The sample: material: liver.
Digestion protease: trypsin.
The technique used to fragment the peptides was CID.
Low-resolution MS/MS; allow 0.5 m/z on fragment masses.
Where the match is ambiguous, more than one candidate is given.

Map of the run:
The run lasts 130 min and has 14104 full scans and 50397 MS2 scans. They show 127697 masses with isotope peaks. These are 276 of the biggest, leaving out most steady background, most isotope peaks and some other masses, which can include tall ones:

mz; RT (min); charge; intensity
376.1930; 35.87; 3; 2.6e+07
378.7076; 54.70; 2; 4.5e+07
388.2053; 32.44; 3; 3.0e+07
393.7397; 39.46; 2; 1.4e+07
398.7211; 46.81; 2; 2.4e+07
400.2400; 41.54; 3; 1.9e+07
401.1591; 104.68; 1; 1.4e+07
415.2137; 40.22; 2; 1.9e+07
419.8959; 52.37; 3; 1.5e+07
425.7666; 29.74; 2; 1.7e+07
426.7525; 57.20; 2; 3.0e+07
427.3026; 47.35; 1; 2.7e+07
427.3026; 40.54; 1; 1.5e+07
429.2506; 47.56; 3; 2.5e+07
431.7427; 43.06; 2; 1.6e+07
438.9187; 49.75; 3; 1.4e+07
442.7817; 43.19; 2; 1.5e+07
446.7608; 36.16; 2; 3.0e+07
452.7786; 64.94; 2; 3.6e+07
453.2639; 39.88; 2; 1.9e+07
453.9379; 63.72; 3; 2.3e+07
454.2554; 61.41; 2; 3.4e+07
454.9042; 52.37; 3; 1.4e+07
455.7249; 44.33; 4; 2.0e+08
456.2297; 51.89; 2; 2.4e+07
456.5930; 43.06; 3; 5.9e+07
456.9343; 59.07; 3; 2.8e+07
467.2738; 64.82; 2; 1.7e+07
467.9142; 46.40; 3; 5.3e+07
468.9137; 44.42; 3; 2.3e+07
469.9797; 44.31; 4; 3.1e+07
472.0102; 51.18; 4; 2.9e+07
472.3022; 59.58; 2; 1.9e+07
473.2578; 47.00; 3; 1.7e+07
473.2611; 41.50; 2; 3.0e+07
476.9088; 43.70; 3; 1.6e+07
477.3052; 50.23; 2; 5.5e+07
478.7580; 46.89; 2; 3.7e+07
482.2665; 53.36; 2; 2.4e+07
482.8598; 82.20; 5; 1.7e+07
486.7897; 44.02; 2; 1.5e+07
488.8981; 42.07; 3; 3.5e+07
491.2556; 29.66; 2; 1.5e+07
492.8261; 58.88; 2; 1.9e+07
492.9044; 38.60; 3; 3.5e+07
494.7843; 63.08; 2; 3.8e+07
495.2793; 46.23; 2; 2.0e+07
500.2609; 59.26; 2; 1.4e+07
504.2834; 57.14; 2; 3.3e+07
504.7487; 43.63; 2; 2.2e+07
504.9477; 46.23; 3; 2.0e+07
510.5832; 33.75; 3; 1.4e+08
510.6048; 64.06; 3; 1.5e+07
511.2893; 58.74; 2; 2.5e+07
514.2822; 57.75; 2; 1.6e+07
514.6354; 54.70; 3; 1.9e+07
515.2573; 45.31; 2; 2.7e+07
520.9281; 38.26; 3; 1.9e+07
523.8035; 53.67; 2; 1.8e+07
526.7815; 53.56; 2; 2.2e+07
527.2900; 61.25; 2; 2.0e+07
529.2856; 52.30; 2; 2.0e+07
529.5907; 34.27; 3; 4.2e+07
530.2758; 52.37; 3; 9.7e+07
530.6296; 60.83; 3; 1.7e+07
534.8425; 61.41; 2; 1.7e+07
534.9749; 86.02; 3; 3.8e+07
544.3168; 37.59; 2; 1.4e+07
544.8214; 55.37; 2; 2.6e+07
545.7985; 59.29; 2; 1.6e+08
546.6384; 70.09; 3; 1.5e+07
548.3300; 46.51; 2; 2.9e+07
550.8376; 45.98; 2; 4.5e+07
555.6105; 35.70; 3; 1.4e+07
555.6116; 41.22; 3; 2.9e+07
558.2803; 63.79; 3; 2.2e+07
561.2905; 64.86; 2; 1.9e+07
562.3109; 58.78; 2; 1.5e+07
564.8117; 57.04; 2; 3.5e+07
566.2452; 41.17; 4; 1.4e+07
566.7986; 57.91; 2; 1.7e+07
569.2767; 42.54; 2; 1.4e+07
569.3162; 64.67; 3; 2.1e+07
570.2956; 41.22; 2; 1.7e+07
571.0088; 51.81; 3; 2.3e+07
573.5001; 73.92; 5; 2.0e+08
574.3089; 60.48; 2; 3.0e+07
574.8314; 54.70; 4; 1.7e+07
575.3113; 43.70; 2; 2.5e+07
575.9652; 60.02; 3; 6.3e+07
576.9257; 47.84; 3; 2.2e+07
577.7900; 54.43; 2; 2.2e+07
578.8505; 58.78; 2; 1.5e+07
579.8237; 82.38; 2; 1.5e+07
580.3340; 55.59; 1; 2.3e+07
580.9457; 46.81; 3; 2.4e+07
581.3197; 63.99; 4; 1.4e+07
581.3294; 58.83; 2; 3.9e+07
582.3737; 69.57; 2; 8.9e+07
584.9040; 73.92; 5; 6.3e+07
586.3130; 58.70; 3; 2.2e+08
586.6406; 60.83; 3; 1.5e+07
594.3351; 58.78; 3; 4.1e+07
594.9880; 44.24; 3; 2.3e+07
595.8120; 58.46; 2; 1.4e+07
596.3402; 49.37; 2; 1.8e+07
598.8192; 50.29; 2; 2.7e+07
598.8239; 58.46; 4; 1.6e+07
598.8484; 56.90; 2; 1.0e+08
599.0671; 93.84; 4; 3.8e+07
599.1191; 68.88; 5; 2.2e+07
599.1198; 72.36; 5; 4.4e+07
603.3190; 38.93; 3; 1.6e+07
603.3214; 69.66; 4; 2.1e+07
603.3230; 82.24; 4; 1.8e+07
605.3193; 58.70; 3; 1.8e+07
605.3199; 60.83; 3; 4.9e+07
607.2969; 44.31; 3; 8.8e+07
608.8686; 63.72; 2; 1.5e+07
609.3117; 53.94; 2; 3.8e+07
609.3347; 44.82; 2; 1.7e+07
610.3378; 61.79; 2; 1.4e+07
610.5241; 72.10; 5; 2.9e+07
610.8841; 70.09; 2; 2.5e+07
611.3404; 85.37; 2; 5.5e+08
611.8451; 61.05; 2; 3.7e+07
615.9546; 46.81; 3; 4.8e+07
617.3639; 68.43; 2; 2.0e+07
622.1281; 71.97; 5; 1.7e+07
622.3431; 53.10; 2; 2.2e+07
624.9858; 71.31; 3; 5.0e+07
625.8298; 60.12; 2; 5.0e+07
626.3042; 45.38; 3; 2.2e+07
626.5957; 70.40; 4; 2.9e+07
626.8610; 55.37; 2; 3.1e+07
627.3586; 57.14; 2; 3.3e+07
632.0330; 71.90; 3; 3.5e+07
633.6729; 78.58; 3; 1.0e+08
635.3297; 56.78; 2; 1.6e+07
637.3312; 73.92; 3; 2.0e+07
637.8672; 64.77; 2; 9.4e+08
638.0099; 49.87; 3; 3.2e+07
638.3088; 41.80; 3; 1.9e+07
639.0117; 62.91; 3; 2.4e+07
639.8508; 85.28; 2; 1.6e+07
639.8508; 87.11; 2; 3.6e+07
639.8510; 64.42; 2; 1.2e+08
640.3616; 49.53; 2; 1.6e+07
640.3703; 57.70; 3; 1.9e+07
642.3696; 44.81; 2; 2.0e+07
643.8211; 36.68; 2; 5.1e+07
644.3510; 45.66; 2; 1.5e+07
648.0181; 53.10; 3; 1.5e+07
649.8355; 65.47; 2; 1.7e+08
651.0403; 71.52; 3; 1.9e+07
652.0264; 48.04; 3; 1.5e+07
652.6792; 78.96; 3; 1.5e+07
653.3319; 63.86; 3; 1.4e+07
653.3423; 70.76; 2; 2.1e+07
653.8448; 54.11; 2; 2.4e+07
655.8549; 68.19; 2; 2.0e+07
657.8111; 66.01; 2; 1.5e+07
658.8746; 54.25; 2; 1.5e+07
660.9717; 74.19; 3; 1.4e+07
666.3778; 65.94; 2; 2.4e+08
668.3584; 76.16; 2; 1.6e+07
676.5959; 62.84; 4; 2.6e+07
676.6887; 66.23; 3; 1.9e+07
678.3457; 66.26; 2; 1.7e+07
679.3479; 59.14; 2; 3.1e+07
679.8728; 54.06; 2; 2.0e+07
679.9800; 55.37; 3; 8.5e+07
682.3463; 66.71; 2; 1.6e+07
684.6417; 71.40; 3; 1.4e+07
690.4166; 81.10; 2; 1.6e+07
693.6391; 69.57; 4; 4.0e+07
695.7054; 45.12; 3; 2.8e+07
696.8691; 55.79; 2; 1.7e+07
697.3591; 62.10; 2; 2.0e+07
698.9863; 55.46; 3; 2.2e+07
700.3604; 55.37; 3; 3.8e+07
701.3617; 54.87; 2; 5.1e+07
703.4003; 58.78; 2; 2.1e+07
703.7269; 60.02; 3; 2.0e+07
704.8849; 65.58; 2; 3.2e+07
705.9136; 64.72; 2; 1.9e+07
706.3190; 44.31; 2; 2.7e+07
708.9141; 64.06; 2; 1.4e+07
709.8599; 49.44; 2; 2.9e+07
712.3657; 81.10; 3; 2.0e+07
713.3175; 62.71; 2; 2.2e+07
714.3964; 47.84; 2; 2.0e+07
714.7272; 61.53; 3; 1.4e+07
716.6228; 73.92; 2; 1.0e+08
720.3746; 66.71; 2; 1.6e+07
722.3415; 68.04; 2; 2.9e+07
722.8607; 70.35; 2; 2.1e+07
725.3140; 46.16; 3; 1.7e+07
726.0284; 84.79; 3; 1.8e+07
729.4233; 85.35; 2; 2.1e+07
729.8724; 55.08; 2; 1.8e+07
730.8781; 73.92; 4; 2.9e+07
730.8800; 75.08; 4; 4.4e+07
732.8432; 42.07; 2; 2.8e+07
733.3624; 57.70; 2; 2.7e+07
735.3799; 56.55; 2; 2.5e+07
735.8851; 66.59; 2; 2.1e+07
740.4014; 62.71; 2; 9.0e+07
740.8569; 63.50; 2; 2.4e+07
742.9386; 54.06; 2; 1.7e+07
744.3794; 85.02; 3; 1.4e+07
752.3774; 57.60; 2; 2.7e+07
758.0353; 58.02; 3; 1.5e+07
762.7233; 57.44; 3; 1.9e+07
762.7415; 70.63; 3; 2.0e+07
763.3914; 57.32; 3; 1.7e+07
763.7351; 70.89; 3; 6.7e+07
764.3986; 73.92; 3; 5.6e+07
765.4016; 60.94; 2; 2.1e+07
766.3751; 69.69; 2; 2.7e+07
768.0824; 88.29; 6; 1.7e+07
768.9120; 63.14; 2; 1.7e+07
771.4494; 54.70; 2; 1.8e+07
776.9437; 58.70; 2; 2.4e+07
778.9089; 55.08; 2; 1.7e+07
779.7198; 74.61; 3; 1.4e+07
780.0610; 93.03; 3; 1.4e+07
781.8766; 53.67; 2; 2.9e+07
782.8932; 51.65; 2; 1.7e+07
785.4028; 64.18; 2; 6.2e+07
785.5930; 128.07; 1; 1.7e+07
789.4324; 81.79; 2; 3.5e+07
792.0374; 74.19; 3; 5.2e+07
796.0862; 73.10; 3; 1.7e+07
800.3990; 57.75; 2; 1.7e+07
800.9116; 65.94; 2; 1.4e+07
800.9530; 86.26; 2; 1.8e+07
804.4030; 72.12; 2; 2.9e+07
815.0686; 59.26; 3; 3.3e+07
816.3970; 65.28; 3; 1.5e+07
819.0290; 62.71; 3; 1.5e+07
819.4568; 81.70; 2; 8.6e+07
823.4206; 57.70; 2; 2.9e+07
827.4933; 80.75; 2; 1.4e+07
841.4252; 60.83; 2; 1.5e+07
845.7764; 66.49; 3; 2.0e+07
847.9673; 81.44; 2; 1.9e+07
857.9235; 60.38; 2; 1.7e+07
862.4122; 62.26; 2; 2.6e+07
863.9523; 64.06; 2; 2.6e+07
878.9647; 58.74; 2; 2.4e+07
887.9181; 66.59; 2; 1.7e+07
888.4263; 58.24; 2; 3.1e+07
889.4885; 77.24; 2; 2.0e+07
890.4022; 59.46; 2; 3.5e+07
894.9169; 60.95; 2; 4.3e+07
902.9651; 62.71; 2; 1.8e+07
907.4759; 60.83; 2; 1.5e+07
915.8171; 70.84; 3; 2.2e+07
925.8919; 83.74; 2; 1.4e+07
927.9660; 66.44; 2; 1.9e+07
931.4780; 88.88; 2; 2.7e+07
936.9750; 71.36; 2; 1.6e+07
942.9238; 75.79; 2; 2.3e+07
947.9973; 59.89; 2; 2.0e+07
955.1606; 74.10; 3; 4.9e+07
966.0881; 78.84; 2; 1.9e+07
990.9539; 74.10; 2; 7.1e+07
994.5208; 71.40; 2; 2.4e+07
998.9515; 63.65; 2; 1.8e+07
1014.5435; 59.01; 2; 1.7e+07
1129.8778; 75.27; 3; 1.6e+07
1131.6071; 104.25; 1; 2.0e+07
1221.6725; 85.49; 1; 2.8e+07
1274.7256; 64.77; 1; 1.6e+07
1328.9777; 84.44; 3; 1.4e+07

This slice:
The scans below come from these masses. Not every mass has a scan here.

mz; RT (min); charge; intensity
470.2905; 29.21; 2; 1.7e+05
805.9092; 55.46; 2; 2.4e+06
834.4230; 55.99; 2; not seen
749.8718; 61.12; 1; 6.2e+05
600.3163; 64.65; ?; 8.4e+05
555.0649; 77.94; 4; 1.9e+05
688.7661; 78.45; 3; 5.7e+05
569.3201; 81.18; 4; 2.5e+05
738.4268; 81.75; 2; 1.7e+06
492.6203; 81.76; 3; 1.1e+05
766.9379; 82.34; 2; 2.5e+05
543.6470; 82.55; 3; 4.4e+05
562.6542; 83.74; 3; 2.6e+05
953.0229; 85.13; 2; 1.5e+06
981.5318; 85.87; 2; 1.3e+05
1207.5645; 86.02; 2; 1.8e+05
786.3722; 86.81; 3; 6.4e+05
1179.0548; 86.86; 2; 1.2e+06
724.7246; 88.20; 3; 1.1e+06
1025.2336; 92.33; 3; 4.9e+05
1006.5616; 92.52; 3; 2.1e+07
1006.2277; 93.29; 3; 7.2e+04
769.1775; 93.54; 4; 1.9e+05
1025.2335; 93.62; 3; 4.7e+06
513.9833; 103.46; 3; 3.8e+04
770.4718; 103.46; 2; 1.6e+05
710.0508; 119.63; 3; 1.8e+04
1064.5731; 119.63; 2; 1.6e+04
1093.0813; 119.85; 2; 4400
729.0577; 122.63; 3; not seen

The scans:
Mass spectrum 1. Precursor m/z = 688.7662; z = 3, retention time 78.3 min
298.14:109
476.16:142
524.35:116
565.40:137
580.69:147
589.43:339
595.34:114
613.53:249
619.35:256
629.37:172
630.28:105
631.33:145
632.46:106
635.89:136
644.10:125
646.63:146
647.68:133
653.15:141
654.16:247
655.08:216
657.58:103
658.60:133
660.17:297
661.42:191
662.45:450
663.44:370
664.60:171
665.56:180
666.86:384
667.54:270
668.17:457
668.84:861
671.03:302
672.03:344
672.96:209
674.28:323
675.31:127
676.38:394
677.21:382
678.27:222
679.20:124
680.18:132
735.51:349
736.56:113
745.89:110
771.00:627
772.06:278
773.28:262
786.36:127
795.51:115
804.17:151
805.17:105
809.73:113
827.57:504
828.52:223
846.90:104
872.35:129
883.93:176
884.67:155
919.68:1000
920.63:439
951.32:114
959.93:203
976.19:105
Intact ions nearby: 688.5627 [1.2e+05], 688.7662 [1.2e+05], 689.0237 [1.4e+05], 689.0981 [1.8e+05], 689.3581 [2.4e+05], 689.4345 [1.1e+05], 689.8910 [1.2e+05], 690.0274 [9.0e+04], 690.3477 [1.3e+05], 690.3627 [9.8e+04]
Likeliest peptide: LLALLALVKPEVWTLKEK - confident
What each peak is: y16^2+ at 919.68, y13^2+ at 771.00, y14^2+ at 827.57, y12^2+ at 735.51, b17^2+ at 959.93, y10^2+ at 629.37, y9^2+ at 565.40, b5 at 524.35, b6 at 595.34, b3 at 298.14, y17^2+ at 976.19

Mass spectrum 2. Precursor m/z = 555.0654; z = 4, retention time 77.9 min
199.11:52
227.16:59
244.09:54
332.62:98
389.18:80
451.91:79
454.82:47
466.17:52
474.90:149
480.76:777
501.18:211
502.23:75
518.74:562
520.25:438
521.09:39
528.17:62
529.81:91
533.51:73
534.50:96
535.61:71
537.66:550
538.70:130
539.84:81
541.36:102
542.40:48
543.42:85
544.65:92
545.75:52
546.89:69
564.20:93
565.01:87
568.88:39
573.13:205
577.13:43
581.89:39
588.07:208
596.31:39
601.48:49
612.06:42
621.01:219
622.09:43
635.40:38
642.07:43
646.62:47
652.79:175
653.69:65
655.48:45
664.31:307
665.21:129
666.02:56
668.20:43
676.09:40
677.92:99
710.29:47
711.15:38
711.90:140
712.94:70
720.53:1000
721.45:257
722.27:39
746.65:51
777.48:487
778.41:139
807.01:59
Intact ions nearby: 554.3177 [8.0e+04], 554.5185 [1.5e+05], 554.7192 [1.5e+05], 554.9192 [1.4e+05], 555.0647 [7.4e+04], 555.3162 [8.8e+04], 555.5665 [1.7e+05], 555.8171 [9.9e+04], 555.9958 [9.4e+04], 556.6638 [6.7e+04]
Likeliest peptide: SHGVLGLYRGLSSLLYGSIPK - confident
What each peak is: b14^2+ at 720.53, y14^3+ or b15^3+ at 518.74, y6 or b7 at 664.31, b12^2+ at 621.01, y5 at 501.18, b16^3+ at 573.13, b14-18^2+ at 711.90, b7^2+ or y6^2+ at 332.62, y7^2+ at 389.18, y5 iso1 at 502.23, y2 at 244.09

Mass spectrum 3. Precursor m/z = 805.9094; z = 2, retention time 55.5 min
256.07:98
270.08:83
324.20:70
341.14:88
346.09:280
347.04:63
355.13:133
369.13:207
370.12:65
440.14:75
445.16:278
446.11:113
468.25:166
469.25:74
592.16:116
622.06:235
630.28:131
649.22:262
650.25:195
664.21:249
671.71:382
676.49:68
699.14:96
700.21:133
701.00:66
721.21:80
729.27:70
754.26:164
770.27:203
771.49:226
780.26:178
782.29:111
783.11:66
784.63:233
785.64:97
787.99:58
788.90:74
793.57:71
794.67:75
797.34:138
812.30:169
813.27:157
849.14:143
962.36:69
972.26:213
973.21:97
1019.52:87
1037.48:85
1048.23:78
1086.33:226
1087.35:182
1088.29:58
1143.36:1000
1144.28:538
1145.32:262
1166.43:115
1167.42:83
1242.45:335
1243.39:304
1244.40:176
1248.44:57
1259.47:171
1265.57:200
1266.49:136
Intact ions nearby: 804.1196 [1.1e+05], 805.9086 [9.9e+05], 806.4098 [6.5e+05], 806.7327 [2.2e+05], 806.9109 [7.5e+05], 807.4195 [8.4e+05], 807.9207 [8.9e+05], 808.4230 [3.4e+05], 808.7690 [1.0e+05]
Likeliest peptide: IGVVVGNC[+57.0215]YGFVGNR - confident
What each peak is: y10 at 1143.36, y10 iso1 at 1144.28, y12^2+ at 671.71, y11 at 1242.45, y11 iso1 at 1243.39, y3 at 346.09, y4 at 445.16, y6 at 649.22, y9 at 1086.33, y8 at 972.26, b4 at 369.13, b12 at 1265.57, y9 iso1 at 1087.35, y7 at 812.30, b5 at 468.25, b12 iso1 at 1266.49, y5 at 592.16, b11 at 1166.43, y4 iso1 at 446.11, b8-17 at 782.29, y8 iso1 at 973.21, a4 at 341.14, b10 at 1019.52, b3 at 270.08, b11 iso1 at 1167.42, y13^2+ at 721.21, a5 at 440.14, b9 at 962.36, b8-17 iso1 at 783.11, b4 iso1 at 370.12, b12-17 at 1248.44

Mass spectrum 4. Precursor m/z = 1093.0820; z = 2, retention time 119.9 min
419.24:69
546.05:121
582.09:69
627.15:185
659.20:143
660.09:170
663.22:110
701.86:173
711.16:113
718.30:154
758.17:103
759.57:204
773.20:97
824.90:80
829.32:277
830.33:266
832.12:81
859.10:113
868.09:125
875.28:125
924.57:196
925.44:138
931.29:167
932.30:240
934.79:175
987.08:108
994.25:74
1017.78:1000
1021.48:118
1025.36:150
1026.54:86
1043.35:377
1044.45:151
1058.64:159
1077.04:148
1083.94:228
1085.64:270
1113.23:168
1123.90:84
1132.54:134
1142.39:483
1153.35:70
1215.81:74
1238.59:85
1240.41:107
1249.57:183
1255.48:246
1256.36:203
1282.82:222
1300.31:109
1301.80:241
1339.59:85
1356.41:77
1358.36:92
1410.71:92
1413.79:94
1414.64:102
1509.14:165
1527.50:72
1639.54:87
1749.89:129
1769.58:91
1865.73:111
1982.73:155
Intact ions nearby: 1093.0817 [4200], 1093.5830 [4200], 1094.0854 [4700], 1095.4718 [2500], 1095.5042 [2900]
Likeliest peptide: DTTPDELLSAVLTAVLQD[+57.0215]VK - likely; alternatively DTTPDELLSAVLTAVLQDVK[+57.0215] - unlikely
The site of the modification is ambiguous.
What each peak is, taking the likeliest candidate: b11 or y10 at 1142.39, b10 at 1043.35, y7 at 829.32, b12 at 1255.48, p-18^2+ at 1083.94, b12 iso1 at 1256.36, b10 iso1 at 1044.45, b10-18 at 1025.36, y5 or b6 at 659.20, y4 at 546.05, y6 at 758.17, y13 iso1 at 1414.64, y13 at 1413.79, b10-18 iso1 at 1026.54, b13 at 1356.41

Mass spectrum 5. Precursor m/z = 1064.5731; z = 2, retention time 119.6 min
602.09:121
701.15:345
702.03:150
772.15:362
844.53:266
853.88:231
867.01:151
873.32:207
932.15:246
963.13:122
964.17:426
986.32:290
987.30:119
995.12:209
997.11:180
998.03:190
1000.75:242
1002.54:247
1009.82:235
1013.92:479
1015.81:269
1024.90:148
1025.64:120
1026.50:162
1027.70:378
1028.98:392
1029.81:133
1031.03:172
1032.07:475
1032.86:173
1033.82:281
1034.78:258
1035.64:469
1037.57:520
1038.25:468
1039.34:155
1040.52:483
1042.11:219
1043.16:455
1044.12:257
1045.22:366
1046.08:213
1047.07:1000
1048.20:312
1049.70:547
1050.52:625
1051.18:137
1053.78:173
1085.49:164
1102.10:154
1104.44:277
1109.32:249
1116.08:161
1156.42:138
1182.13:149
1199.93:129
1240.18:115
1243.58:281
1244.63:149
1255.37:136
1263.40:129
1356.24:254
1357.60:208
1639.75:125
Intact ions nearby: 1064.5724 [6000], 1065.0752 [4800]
Likeliest peptide: DTTPDELLSAVLTAVLQDVK - probable
What each peak is: b10 at 1043.16, b7 or y7 at 772.15, y6 at 701.15, y9 at 986.32, y12 at 1243.58, b10 iso1 at 1044.12, y8 at 873.32, y10 at 1085.49, y6 iso1 at 702.03, y12 iso1 at 1244.63, y11 at 1156.42, b12 at 1255.37, b16 at 1639.75, y5 at 602.09, y9 iso1 at 987.30

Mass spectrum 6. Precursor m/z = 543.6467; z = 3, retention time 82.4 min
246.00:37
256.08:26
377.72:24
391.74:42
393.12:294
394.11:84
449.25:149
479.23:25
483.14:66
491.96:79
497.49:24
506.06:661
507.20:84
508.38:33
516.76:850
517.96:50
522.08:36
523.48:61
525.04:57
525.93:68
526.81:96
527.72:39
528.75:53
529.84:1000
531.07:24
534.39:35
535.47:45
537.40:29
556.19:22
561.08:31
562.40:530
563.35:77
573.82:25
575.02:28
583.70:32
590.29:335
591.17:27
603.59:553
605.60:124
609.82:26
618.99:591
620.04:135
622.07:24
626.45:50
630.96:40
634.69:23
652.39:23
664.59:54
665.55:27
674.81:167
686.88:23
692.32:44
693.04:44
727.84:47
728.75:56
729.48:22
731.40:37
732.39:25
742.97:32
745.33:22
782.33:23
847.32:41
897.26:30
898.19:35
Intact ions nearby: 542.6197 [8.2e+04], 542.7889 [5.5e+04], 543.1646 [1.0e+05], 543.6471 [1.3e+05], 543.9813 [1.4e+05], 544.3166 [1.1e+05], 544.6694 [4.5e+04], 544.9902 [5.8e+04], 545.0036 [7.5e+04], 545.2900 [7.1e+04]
Likeliest peptide: RHLDFLDILLFAR - confident
What each peak is: y4 at 506.06, b10^2+ or y5 at 618.99, b9^2+ at 562.40, y3 at 393.12, b7^2+ at 449.25, y4 iso1 at 507.20, y3 iso1 at 394.11, y7 at 847.32, y2 at 246.00, b4 at 522.08, b7 at 897.26, b6 at 782.33

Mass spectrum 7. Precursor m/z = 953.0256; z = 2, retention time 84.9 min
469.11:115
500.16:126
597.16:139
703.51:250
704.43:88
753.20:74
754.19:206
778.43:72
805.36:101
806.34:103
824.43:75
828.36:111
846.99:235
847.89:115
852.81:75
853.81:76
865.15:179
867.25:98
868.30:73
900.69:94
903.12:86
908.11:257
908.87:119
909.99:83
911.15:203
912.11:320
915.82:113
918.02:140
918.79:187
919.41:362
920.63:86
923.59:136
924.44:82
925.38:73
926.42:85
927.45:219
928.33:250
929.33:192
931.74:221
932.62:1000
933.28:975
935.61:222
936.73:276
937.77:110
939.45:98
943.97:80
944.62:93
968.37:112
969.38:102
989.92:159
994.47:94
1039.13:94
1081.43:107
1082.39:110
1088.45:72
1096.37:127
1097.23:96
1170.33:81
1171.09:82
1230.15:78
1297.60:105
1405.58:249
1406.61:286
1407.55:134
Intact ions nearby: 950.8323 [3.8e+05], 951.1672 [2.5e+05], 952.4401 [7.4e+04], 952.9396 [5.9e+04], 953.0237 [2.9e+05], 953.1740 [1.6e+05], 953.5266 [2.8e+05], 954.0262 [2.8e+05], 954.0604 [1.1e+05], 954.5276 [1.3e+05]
Likeliest peptide: VLWTPQVLTNGVQFFR - confident
What each peak is: b8-18 at 919.41, y12^2+ at 703.51, y12 at 1405.58, y14^2+ at 846.99, y4 or b5 at 597.16, b4 at 500.16, y3 at 469.11, y8 at 968.37, y9 at 1081.43, b7-18 at 806.34, y7 at 867.25, p-18^2+ at 943.97, b7 at 824.43, y6 at 753.20

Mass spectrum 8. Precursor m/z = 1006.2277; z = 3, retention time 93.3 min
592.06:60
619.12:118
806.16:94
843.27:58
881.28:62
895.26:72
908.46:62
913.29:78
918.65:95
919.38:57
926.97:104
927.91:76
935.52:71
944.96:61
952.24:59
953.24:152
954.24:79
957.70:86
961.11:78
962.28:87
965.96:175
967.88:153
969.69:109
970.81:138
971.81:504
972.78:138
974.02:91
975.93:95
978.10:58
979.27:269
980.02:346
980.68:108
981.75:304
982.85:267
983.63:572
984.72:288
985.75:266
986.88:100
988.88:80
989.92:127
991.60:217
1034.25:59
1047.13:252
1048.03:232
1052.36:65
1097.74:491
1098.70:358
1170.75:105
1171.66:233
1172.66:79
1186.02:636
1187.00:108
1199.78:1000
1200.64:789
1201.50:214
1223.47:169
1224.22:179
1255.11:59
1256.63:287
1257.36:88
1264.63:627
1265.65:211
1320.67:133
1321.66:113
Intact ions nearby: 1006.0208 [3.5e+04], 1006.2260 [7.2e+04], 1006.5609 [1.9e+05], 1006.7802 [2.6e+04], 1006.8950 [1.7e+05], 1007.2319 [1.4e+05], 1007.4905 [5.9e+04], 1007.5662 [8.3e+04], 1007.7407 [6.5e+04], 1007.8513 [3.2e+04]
Likeliest peptide: YVNLEGFTQPVAVFLGVPFAKPPLGSLR - probable
What each peak is: y23^2+ at 1199.78, y24^2+ at 1264.63, y21^2+ at 1097.74, y20^2+ at 1047.13, y22^2+ at 1171.66, y25^2+ or y13-18 at 1320.67, b5 at 619.12, b18-18^2+ at 957.70, b9 at 1052.36, y11^2+ at 592.06, y24^3+ at 843.27

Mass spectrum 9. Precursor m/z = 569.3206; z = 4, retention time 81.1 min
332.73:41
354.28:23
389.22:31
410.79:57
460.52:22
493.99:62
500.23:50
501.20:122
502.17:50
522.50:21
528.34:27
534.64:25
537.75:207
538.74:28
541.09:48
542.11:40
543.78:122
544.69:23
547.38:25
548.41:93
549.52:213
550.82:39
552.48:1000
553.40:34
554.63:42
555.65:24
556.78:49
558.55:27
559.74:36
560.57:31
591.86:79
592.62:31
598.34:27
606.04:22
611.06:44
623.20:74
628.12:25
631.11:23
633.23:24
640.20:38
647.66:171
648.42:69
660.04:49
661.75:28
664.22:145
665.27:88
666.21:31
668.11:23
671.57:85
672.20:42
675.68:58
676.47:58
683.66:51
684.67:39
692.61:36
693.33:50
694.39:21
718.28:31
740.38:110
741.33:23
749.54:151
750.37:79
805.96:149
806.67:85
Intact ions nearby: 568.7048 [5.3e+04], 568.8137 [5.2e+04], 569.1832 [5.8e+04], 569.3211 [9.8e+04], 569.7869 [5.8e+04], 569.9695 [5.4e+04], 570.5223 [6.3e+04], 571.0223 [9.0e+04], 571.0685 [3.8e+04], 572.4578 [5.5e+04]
Likeliest peptide: [+57.0215]-SHGVLGLYRGLSSLLYGSIPK - possible; alternatively SH[+57.0215]GVLGLYRGLSSLLYGSIPK - unlikely
The site of the modification is ambiguous.
What each peak is, taking the likeliest candidate: b10^2+ at 549.52, b15^3+ at 537.75, b14^2+ at 749.54, b15^2+ at 805.96, y6 at 664.22, y5 at 501.20, b14-18^2+ at 740.38, y5 iso1 at 502.17

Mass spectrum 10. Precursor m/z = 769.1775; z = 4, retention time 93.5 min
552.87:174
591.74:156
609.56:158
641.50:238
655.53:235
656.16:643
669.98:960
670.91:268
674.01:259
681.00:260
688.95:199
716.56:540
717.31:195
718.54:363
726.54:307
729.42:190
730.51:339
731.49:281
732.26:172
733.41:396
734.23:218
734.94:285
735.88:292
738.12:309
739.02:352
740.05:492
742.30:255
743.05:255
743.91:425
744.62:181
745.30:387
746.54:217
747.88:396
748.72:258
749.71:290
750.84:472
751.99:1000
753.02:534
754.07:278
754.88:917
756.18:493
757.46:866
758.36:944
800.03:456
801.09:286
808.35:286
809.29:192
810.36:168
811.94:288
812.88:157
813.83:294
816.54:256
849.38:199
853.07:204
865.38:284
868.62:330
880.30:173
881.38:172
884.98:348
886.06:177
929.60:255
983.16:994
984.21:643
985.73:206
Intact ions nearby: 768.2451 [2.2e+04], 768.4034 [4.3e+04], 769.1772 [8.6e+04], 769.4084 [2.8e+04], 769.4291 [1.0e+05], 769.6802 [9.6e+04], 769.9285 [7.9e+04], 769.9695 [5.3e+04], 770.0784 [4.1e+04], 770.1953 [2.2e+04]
Likeliest peptide: [+57.0215]-YVNLEGFTQPVAVFLGVPFAKPPLGSLR - unlikely
What each peak is: y19^2+ at 983.16, y15^2+ at 800.03, b6 at 733.41, y17^2+ at 884.98, b15^2+ at 868.62, y14^2+ at 726.54, b14^2+ at 811.94, b6 iso1 at 734.23, b7 at 880.30

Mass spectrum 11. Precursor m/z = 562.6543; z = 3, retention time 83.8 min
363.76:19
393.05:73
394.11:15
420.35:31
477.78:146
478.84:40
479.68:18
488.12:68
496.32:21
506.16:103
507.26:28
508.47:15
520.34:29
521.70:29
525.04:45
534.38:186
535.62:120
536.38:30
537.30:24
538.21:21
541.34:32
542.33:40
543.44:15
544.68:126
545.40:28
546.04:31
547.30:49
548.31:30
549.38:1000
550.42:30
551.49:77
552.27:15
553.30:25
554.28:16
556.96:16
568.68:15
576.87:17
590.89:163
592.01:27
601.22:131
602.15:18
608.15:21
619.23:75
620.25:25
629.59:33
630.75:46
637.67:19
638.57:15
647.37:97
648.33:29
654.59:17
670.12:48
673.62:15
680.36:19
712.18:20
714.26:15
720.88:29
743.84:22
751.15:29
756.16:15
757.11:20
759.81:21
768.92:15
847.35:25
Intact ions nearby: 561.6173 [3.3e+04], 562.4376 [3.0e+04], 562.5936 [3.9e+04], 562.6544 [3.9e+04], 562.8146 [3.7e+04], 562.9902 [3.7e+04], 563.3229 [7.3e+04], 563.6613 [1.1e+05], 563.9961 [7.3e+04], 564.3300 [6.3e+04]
Compared with scan 6, the neutral mass is about 57.02 Da heavier. Recurring here: scan 6's y3, y4 and y7. Shifted by that mass, divided by the ion's charge: that scan's b7^2+ to 477.78, b9^2+ to 590.89.
Likeliest peptide: [+57.0215]-RHLDFLDILLFAR - possible; alternatively RH[+57.0215]LDFLDILLFAR - unlikely; alternatively RHLD[+57.0215]FLDILLFAR - unlikely
The site of the modification is ambiguous.
What each peak is, taking the likeliest candidate: b8^2+ at 534.38, b9^2+ at 590.89, b7^2+ at 477.78, y5-18 at 601.22, y4 at 506.16, b10^2+ at 647.37, y5 at 619.23, y3 at 393.05, y4 iso1 at 507.26, y5 iso1 at 620.25, y7 at 847.35, y5-18 iso1 at 602.15, y3 iso1 at 394.11

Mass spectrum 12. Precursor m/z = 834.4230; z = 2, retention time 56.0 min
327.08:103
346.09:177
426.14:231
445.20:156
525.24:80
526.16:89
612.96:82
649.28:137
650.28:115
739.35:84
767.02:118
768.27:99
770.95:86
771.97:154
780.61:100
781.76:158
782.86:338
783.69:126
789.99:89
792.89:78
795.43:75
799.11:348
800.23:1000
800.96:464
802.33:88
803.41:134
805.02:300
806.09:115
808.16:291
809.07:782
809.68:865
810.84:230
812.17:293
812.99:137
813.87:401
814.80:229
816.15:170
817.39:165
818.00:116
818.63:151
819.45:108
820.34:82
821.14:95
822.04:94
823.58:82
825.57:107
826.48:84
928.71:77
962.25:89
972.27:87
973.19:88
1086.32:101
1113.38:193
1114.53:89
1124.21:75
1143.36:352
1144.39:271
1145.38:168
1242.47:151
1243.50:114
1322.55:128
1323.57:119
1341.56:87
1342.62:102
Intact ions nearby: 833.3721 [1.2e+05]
Likeliest peptide: [+57.0215]-IGVVVGNC[+57.0215]YGFVGNR - unlikely
What each peak is: y10 at 1143.36, y7 at 812.17, y10 iso1 at 1144.39, b4 at 426.14, y3 at 346.09, y4 at 445.20, y11 at 1242.47, y6 at 649.28, y7 iso1 at 812.99, b12 at 1322.55, b12 iso1 at 1323.57, y11 iso1 at 1243.50, p-18^2+ at 825.57, b3 at 327.08, y9 at 1086.32, y12 at 1341.56, y8 at 972.27, b5 at 525.24, y7-17 at 795.43

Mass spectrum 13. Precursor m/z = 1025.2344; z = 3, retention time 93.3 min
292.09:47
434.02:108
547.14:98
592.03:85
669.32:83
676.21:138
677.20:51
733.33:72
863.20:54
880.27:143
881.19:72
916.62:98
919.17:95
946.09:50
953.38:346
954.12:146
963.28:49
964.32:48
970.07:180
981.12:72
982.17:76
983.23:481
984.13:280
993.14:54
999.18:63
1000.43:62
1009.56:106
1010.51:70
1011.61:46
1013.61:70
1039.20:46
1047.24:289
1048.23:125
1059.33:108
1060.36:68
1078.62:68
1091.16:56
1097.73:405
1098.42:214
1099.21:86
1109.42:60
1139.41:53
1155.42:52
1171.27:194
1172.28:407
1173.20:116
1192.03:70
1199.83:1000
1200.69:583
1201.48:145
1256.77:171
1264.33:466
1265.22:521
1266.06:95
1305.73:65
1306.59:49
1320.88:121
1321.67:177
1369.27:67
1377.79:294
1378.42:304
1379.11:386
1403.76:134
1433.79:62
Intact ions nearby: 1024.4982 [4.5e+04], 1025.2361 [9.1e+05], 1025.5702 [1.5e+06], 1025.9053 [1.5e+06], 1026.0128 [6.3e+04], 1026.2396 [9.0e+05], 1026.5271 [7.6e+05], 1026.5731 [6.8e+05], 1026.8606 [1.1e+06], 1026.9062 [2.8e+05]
Likeliest peptide: [+57.0215]-YVNLEGFTQPVAVFLGVPFAKPPLGSLR - possible
What each peak is: y23^2+ at 1199.83, b23^2+ at 1265.22, y19^2+ at 983.23, y24^2+ at 1264.33, y21^2+ at 1097.73, y26^2+ at 1377.79, y20^2+ at 1047.24, y22^2+ at 1171.27, b24^2+ or y13-17 at 1321.67, b7 at 880.27, b5 at 676.21, y25^2+ or y13-18 at 1320.88, b3 at 434.02, b4 at 547.14, y26^3+ at 919.17, y11^2+ at 592.03, b7 iso1 at 881.19, b6 at 733.33, b11 at 1305.73, y14-18 at 1433.79, b9 at 1109.42, b5 iso1 at 677.20, b11 iso1 at 1306.59, a2 at 292.09

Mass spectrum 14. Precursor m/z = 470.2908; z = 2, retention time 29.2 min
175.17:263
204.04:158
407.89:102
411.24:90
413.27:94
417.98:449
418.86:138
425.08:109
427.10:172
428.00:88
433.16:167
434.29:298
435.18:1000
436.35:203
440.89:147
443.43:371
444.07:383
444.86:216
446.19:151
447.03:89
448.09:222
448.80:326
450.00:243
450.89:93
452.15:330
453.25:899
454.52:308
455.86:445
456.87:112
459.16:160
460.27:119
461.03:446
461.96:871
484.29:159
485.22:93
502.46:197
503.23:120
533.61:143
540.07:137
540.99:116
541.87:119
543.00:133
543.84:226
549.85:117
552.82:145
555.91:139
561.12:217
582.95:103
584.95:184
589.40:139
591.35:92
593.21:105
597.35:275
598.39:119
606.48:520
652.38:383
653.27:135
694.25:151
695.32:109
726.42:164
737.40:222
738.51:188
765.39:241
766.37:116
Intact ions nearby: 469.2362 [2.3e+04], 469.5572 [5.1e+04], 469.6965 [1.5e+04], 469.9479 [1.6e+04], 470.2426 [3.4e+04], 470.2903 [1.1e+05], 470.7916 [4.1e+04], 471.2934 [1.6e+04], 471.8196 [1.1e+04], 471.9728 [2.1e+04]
Likeliest peptide: [+57.0215]-RELPVLR - possible; alternatively RE[+57.0215]LPVLR - unlikely
The site of the modification is ambiguous.
What each peak is, taking the likeliest candidate: p-18^2+ at 461.03, b5 at 652.38, y5 at 597.35, y1 at 175.17, b6 at 765.39, y6 at 726.42, y4 at 484.29, b5 iso1 at 653.27, y5 iso1 at 598.39, b6 iso1 at 766.37

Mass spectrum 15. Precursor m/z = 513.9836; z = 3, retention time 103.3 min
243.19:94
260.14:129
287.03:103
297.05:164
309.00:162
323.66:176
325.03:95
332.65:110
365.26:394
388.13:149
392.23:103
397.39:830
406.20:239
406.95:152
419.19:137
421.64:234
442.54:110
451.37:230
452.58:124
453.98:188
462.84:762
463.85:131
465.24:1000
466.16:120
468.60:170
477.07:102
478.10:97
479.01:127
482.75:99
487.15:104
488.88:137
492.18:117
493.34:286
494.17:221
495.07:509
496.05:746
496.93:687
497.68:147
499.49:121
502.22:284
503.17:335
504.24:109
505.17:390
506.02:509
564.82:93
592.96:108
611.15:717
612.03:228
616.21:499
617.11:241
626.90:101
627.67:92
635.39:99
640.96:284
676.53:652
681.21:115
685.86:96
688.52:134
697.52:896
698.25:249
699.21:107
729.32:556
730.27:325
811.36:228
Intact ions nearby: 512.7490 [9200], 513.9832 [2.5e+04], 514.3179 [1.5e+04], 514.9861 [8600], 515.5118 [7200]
Likeliest peptide: TSPLLVSLIENILK - confident
What each peak is: y8^2+ at 465.24, b13^2+ at 697.52, b9^2+ at 462.84, b6 at 611.15, y12^2+ at 676.53, y6 at 729.32, y5 at 616.21, y6^2+ at 365.26, y6 iso1 at 730.27, b12^2+ at 640.96, b7 at 698.25, y5 iso1 at 617.11, b8^2+ at 406.20, y7^2+ at 421.64, b8 at 811.36, b6 iso1 at 612.03, y2 at 260.14, b7 iso1 at 699.21, y4 at 487.15

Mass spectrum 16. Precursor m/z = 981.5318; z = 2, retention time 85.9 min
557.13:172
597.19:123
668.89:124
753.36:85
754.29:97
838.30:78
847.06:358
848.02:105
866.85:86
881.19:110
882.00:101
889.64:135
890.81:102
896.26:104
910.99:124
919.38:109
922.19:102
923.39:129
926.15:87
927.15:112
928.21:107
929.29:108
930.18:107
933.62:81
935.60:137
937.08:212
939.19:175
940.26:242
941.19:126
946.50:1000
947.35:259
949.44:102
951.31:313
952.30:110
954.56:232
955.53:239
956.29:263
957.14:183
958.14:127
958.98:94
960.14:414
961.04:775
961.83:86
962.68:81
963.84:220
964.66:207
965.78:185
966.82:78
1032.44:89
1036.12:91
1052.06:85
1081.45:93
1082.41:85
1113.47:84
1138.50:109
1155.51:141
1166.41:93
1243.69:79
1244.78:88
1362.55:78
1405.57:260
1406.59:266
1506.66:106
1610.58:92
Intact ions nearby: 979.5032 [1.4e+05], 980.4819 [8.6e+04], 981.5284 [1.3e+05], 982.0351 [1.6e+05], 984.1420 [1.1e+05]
Likeliest peptide: [+57.0215]-VLWTPQVLTNGVQFFR - unlikely
What each peak is: y14^2+ at 847.06, y12 iso1 at 1406.59, y12 at 1405.57, b4 at 557.13, y4 at 597.19, y13 at 1506.66, a6 or y13^2+ at 754.29, y9 at 1081.45, y6 at 753.36

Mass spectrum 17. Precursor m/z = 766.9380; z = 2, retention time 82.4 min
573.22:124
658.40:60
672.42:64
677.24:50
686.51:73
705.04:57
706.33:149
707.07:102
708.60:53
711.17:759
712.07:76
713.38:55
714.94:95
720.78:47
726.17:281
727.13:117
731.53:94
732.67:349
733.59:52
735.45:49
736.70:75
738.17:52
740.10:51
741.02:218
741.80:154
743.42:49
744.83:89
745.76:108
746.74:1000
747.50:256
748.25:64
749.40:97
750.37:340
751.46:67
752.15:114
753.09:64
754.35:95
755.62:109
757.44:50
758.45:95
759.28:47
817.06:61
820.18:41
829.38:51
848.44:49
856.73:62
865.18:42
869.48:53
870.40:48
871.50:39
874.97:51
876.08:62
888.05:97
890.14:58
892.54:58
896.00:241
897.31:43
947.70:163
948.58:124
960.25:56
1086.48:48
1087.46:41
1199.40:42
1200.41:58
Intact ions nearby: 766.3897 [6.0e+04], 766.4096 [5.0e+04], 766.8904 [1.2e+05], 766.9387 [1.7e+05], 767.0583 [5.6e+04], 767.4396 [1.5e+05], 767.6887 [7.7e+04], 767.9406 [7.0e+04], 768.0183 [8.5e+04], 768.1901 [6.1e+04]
Likeliest peptide: [+57.0215]-IYIDDGLISLVVR - unlikely
What each peak is: a6 at 706.33, y5 at 573.22, y6 at 686.51, b7-18 at 829.38, b5 at 677.24, y10 at 1086.48, y10 iso1 at 1087.46

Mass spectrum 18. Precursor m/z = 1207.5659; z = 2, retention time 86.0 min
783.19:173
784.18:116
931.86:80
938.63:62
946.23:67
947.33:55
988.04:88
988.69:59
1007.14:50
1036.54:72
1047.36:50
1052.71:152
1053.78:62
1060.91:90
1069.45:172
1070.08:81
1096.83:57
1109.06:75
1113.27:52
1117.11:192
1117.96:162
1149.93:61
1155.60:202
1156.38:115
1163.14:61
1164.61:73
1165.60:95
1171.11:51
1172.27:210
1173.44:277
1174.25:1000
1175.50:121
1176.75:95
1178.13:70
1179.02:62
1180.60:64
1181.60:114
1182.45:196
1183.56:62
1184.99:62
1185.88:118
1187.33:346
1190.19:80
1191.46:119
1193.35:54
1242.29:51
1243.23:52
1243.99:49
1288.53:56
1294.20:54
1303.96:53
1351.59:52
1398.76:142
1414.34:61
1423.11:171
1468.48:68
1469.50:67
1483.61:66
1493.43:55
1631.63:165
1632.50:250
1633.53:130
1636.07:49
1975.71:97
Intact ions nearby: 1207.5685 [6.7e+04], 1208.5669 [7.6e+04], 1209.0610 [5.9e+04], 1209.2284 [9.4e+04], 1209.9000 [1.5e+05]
Likeliest peptide: YLPAEFLVDH[+57.0215]PEYPFVEEY - unlikely; alternatively [+57.0215]-YLPAEFLVDHPEYPFVEEY - unlikely; alternatively YLPAEFLVD[+57.0215]HPEYPFVEEY - unlikely
The site of the modification is ambiguous.
What each peak is, taking the likeliest candidate: y9 at 1172.27, b18^2+ or y18-18^2+ at 1117.11, y6 at 783.19, y17^2+ at 1069.45, b13 at 1631.63, b17^2+ at 1052.71, b16^2+ at 988.04, b12 at 1468.48, y7 at 946.23, b12 iso1 at 1469.50, b10 at 1242.29

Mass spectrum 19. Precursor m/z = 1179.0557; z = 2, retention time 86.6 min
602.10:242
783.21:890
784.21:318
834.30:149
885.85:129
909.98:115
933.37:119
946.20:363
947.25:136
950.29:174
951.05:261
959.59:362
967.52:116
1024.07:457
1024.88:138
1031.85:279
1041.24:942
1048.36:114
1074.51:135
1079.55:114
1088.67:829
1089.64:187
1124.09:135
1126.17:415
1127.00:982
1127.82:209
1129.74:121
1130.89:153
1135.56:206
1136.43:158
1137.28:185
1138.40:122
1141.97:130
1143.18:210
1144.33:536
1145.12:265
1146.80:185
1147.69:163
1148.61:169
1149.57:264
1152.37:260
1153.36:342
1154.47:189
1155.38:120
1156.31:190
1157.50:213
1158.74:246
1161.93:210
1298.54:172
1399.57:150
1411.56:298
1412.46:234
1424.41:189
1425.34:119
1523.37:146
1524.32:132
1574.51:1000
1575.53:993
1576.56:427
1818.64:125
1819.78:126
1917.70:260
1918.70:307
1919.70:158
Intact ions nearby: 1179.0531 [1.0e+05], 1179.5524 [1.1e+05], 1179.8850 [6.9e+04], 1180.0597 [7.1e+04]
Likeliest peptide: YLPAEFLVDHPEYPFVEEY - confident
What each peak is: b13 at 1574.51, b13 iso1 at 1575.53, y17^2+ at 1041.24, y6 at 783.21, b18^2+ or y18-18^2+ at 1088.67, b17^2+ at 1024.07, y7 at 946.20, b16^2+ at 959.59, y6 iso1 at 784.21, b16 iso1 at 1918.70, b12 at 1411.56, b16 at 1917.70, b12 iso1 at 1412.46, y11 at 1424.41, b7 at 834.30, y12 at 1523.37, y7 iso1 at 947.25, y12 iso1 at 1524.32, b15 iso1 at 1819.78, b15 at 1818.64, b8 at 933.37, y11 iso1 at 1425.34, b15^2+ at 909.98, b9 at 1048.36

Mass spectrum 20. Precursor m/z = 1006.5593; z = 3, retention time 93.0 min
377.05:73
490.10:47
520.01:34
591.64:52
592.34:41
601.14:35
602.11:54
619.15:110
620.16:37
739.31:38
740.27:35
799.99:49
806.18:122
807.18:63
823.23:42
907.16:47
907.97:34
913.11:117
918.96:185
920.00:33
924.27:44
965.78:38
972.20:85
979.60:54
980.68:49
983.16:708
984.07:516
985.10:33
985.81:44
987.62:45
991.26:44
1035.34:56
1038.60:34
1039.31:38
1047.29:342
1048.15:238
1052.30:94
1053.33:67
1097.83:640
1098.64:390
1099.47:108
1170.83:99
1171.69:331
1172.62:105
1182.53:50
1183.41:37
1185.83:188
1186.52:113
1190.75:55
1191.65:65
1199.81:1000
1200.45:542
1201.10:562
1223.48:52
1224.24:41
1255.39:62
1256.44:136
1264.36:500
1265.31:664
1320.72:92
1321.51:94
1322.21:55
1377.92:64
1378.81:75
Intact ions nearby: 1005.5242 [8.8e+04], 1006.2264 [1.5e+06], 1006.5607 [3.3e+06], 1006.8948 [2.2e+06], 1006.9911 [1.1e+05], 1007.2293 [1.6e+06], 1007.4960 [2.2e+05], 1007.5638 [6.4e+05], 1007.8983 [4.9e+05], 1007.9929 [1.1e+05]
Likeliest peptide: YVNLEGFTQPVAVFLGVPFAKPPLGSLR picked at isotope +1 - likely; alternatively YVNLEGFTQ[+0.9840]PVAVFLGVPFAKPPLGSLR - unlikely
A deamidated peptide is hard to tell from a heavier isotope of the unmodified one.
What each peak is, taking the likeliest candidate: y23^2+ at 1199.81, y19^2+ at 983.16, y21^2+ at 1097.83, y24^2+ at 1264.36, y20^2+ at 1047.29, y26^3+ at 918.96, y26-18^3+ at 913.11, b5 at 619.15, b9 at 1052.30, y25^2+ or y13-18 at 1320.72, b3 at 377.05, b9 iso1 at 1053.33, y26^2+ at 1377.92, y15^2+ at 799.99, b4 at 490.10, b8 at 924.27, b7 at 823.23, y7 at 739.31, b5 iso1 at 620.16

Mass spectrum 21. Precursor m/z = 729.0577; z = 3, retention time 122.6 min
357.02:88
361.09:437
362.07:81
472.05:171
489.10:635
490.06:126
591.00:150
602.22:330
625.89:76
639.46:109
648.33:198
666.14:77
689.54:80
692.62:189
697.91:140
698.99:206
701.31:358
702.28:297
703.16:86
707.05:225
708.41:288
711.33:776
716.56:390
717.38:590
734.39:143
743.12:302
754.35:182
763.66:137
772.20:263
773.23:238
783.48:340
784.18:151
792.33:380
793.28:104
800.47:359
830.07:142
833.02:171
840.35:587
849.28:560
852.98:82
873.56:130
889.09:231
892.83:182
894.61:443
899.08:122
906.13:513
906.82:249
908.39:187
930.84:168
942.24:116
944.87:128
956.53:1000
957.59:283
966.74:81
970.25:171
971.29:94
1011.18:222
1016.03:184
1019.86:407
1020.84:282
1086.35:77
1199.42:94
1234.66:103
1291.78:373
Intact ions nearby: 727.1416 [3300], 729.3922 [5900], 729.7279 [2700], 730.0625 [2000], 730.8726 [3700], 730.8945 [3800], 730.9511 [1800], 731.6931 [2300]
Likeliest peptide: [+57.0215]-DTTPDELLSAVLTAVLQDVK - likely
What each peak is: y18^2+ at 956.53, y4 at 489.10, b16^2+ at 849.28, y17^2+ at 906.13, y3 at 361.09, b19^2+ at 1019.86, b15^2+ at 792.33, y15^2+ at 800.47, y6 at 701.31, b15-18^2+ at 783.48, y5 at 602.22, b14^2+ at 743.12, y7 at 772.20, y7-18 at 754.35, b4 at 472.05, b18^2+ at 970.25, y4 iso1 at 490.06, b8 at 942.24, b11 at 1199.42, b3-18 at 357.02, y3 iso1 at 362.07

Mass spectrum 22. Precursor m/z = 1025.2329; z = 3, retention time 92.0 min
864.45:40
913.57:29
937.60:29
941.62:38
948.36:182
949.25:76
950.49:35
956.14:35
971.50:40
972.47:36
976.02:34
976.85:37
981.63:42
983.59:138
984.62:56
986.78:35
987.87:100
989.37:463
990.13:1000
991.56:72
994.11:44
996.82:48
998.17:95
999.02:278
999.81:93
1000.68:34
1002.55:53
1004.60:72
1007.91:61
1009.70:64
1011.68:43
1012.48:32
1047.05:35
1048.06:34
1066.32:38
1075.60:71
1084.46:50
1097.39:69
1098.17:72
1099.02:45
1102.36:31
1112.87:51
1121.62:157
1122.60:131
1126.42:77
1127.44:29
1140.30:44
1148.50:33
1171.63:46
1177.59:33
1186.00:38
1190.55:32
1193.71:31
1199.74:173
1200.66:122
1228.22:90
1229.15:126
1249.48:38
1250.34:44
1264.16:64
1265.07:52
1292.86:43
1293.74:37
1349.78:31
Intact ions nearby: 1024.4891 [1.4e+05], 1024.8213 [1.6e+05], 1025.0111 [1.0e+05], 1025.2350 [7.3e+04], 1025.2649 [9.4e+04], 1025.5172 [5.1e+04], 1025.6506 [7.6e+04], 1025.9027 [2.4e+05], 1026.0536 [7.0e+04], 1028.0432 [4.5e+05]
Likeliest peptide: [+57.0215]-YVNLEGFTQPVAVFLGVPFAKPPLGSLR - unlikely; alternatively YVNLEGFTQPVAVFLGVPFAK[+57.0215]PPLGSLR - unlikely
The site of the modification is ambiguous.
What each peak is, taking the likeliest candidate: y23^2+ at 1199.74

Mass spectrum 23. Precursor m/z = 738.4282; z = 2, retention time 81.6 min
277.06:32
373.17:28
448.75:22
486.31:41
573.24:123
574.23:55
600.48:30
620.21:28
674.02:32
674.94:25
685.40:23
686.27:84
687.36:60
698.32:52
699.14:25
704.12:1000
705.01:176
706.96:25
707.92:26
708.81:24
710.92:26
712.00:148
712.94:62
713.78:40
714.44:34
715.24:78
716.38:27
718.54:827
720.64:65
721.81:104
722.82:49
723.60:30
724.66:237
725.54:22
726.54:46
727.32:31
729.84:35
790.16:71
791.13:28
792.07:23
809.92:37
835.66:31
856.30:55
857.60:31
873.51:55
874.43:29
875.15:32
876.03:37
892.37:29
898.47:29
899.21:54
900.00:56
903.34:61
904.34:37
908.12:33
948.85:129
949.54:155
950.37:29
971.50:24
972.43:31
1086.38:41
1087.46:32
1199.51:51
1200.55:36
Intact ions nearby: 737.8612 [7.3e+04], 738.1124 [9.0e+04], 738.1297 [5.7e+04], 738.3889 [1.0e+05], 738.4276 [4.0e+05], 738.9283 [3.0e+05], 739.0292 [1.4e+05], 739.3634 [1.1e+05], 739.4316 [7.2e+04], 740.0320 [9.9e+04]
Likeliest peptide: IYIDDGLISLVVR - probable
What each peak is: y5 at 573.24, y6 at 686.27, b7 at 790.16, b8 at 903.34, y5 iso1 at 574.23, y8 at 856.30, y11 at 1199.51, b8 iso1 at 904.34, y11 iso1 at 1200.55, b2 at 277.06, b9-18 at 972.43, y3 at 373.17, b5 at 620.21, b7 iso1 at 791.13, y9 at 971.50

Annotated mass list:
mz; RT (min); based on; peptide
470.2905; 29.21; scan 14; [+57.0215]-RELPVLR (only a guess)
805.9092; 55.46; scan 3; IGVVVGNC[+57.0215]YGFVGNR
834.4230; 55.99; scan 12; [+57.0215]-IGVVVGNC[+57.0215]YGFVGNR (only a guess)
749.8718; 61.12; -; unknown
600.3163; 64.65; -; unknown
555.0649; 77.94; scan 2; SHGVLGLYRGLSSLLYGSIPK
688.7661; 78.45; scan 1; LLALLALVKPEVWTLKEK
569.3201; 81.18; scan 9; [+57.0215]-SHGVLGLYRGLSSLLYGSIPK (uncertain)
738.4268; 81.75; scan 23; IYIDDGLISLVVR
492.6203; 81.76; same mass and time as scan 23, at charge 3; IYIDDGLISLVVR
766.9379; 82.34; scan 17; [+57.0215]-IYIDDGLISLVVR (only a guess)
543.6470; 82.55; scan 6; RHLDFLDILLFAR
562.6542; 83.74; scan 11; [+57.0215]-RHLDFLDILLFAR (uncertain)
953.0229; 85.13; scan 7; VLWTPQVLTNGVQFFR
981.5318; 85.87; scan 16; [+57.0215]-VLWTPQVLTNGVQFFR (only a guess)
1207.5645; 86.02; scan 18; YLPAEFLVDH[+57.0215]PEYPFVEEY (only a guess)
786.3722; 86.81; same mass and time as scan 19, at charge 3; YLPAEFLVDHPEYPFVEEY
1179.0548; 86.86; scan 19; YLPAEFLVDHPEYPFVEEY
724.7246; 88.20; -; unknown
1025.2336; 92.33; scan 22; [+57.0215]-YVNLEGFTQPVAVFLGVPFAKPPLGSLR (only a guess)
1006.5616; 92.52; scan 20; YVNLEGFTQPVAVFLGVPFAKPPLGSLR picked at isotope +1 (uncertain)
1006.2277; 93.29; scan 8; YVNLEGFTQPVAVFLGVPFAKPPLGSLR
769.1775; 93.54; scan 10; [+57.0215]-YVNLEGFTQPVAVFLGVPFAKPPLGSLR (only a guess)
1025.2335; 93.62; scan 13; [+57.0215]-YVNLEGFTQPVAVFLGVPFAKPPLGSLR (only a guess)
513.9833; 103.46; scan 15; TSPLLVSLIENILK
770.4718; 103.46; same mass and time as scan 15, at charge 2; TSPLLVSLIENILK
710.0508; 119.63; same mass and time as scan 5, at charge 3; DTTPDELLSAVLTAVLQDVK
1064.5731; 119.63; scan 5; DTTPDELLSAVLTAVLQDVK
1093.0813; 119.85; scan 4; DTTPDELLSAVLTAVLQD[+57.0215]VK (uncertain)
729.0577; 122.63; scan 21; [+57.0215]-DTTPDELLSAVLTAVLQDVK (uncertain)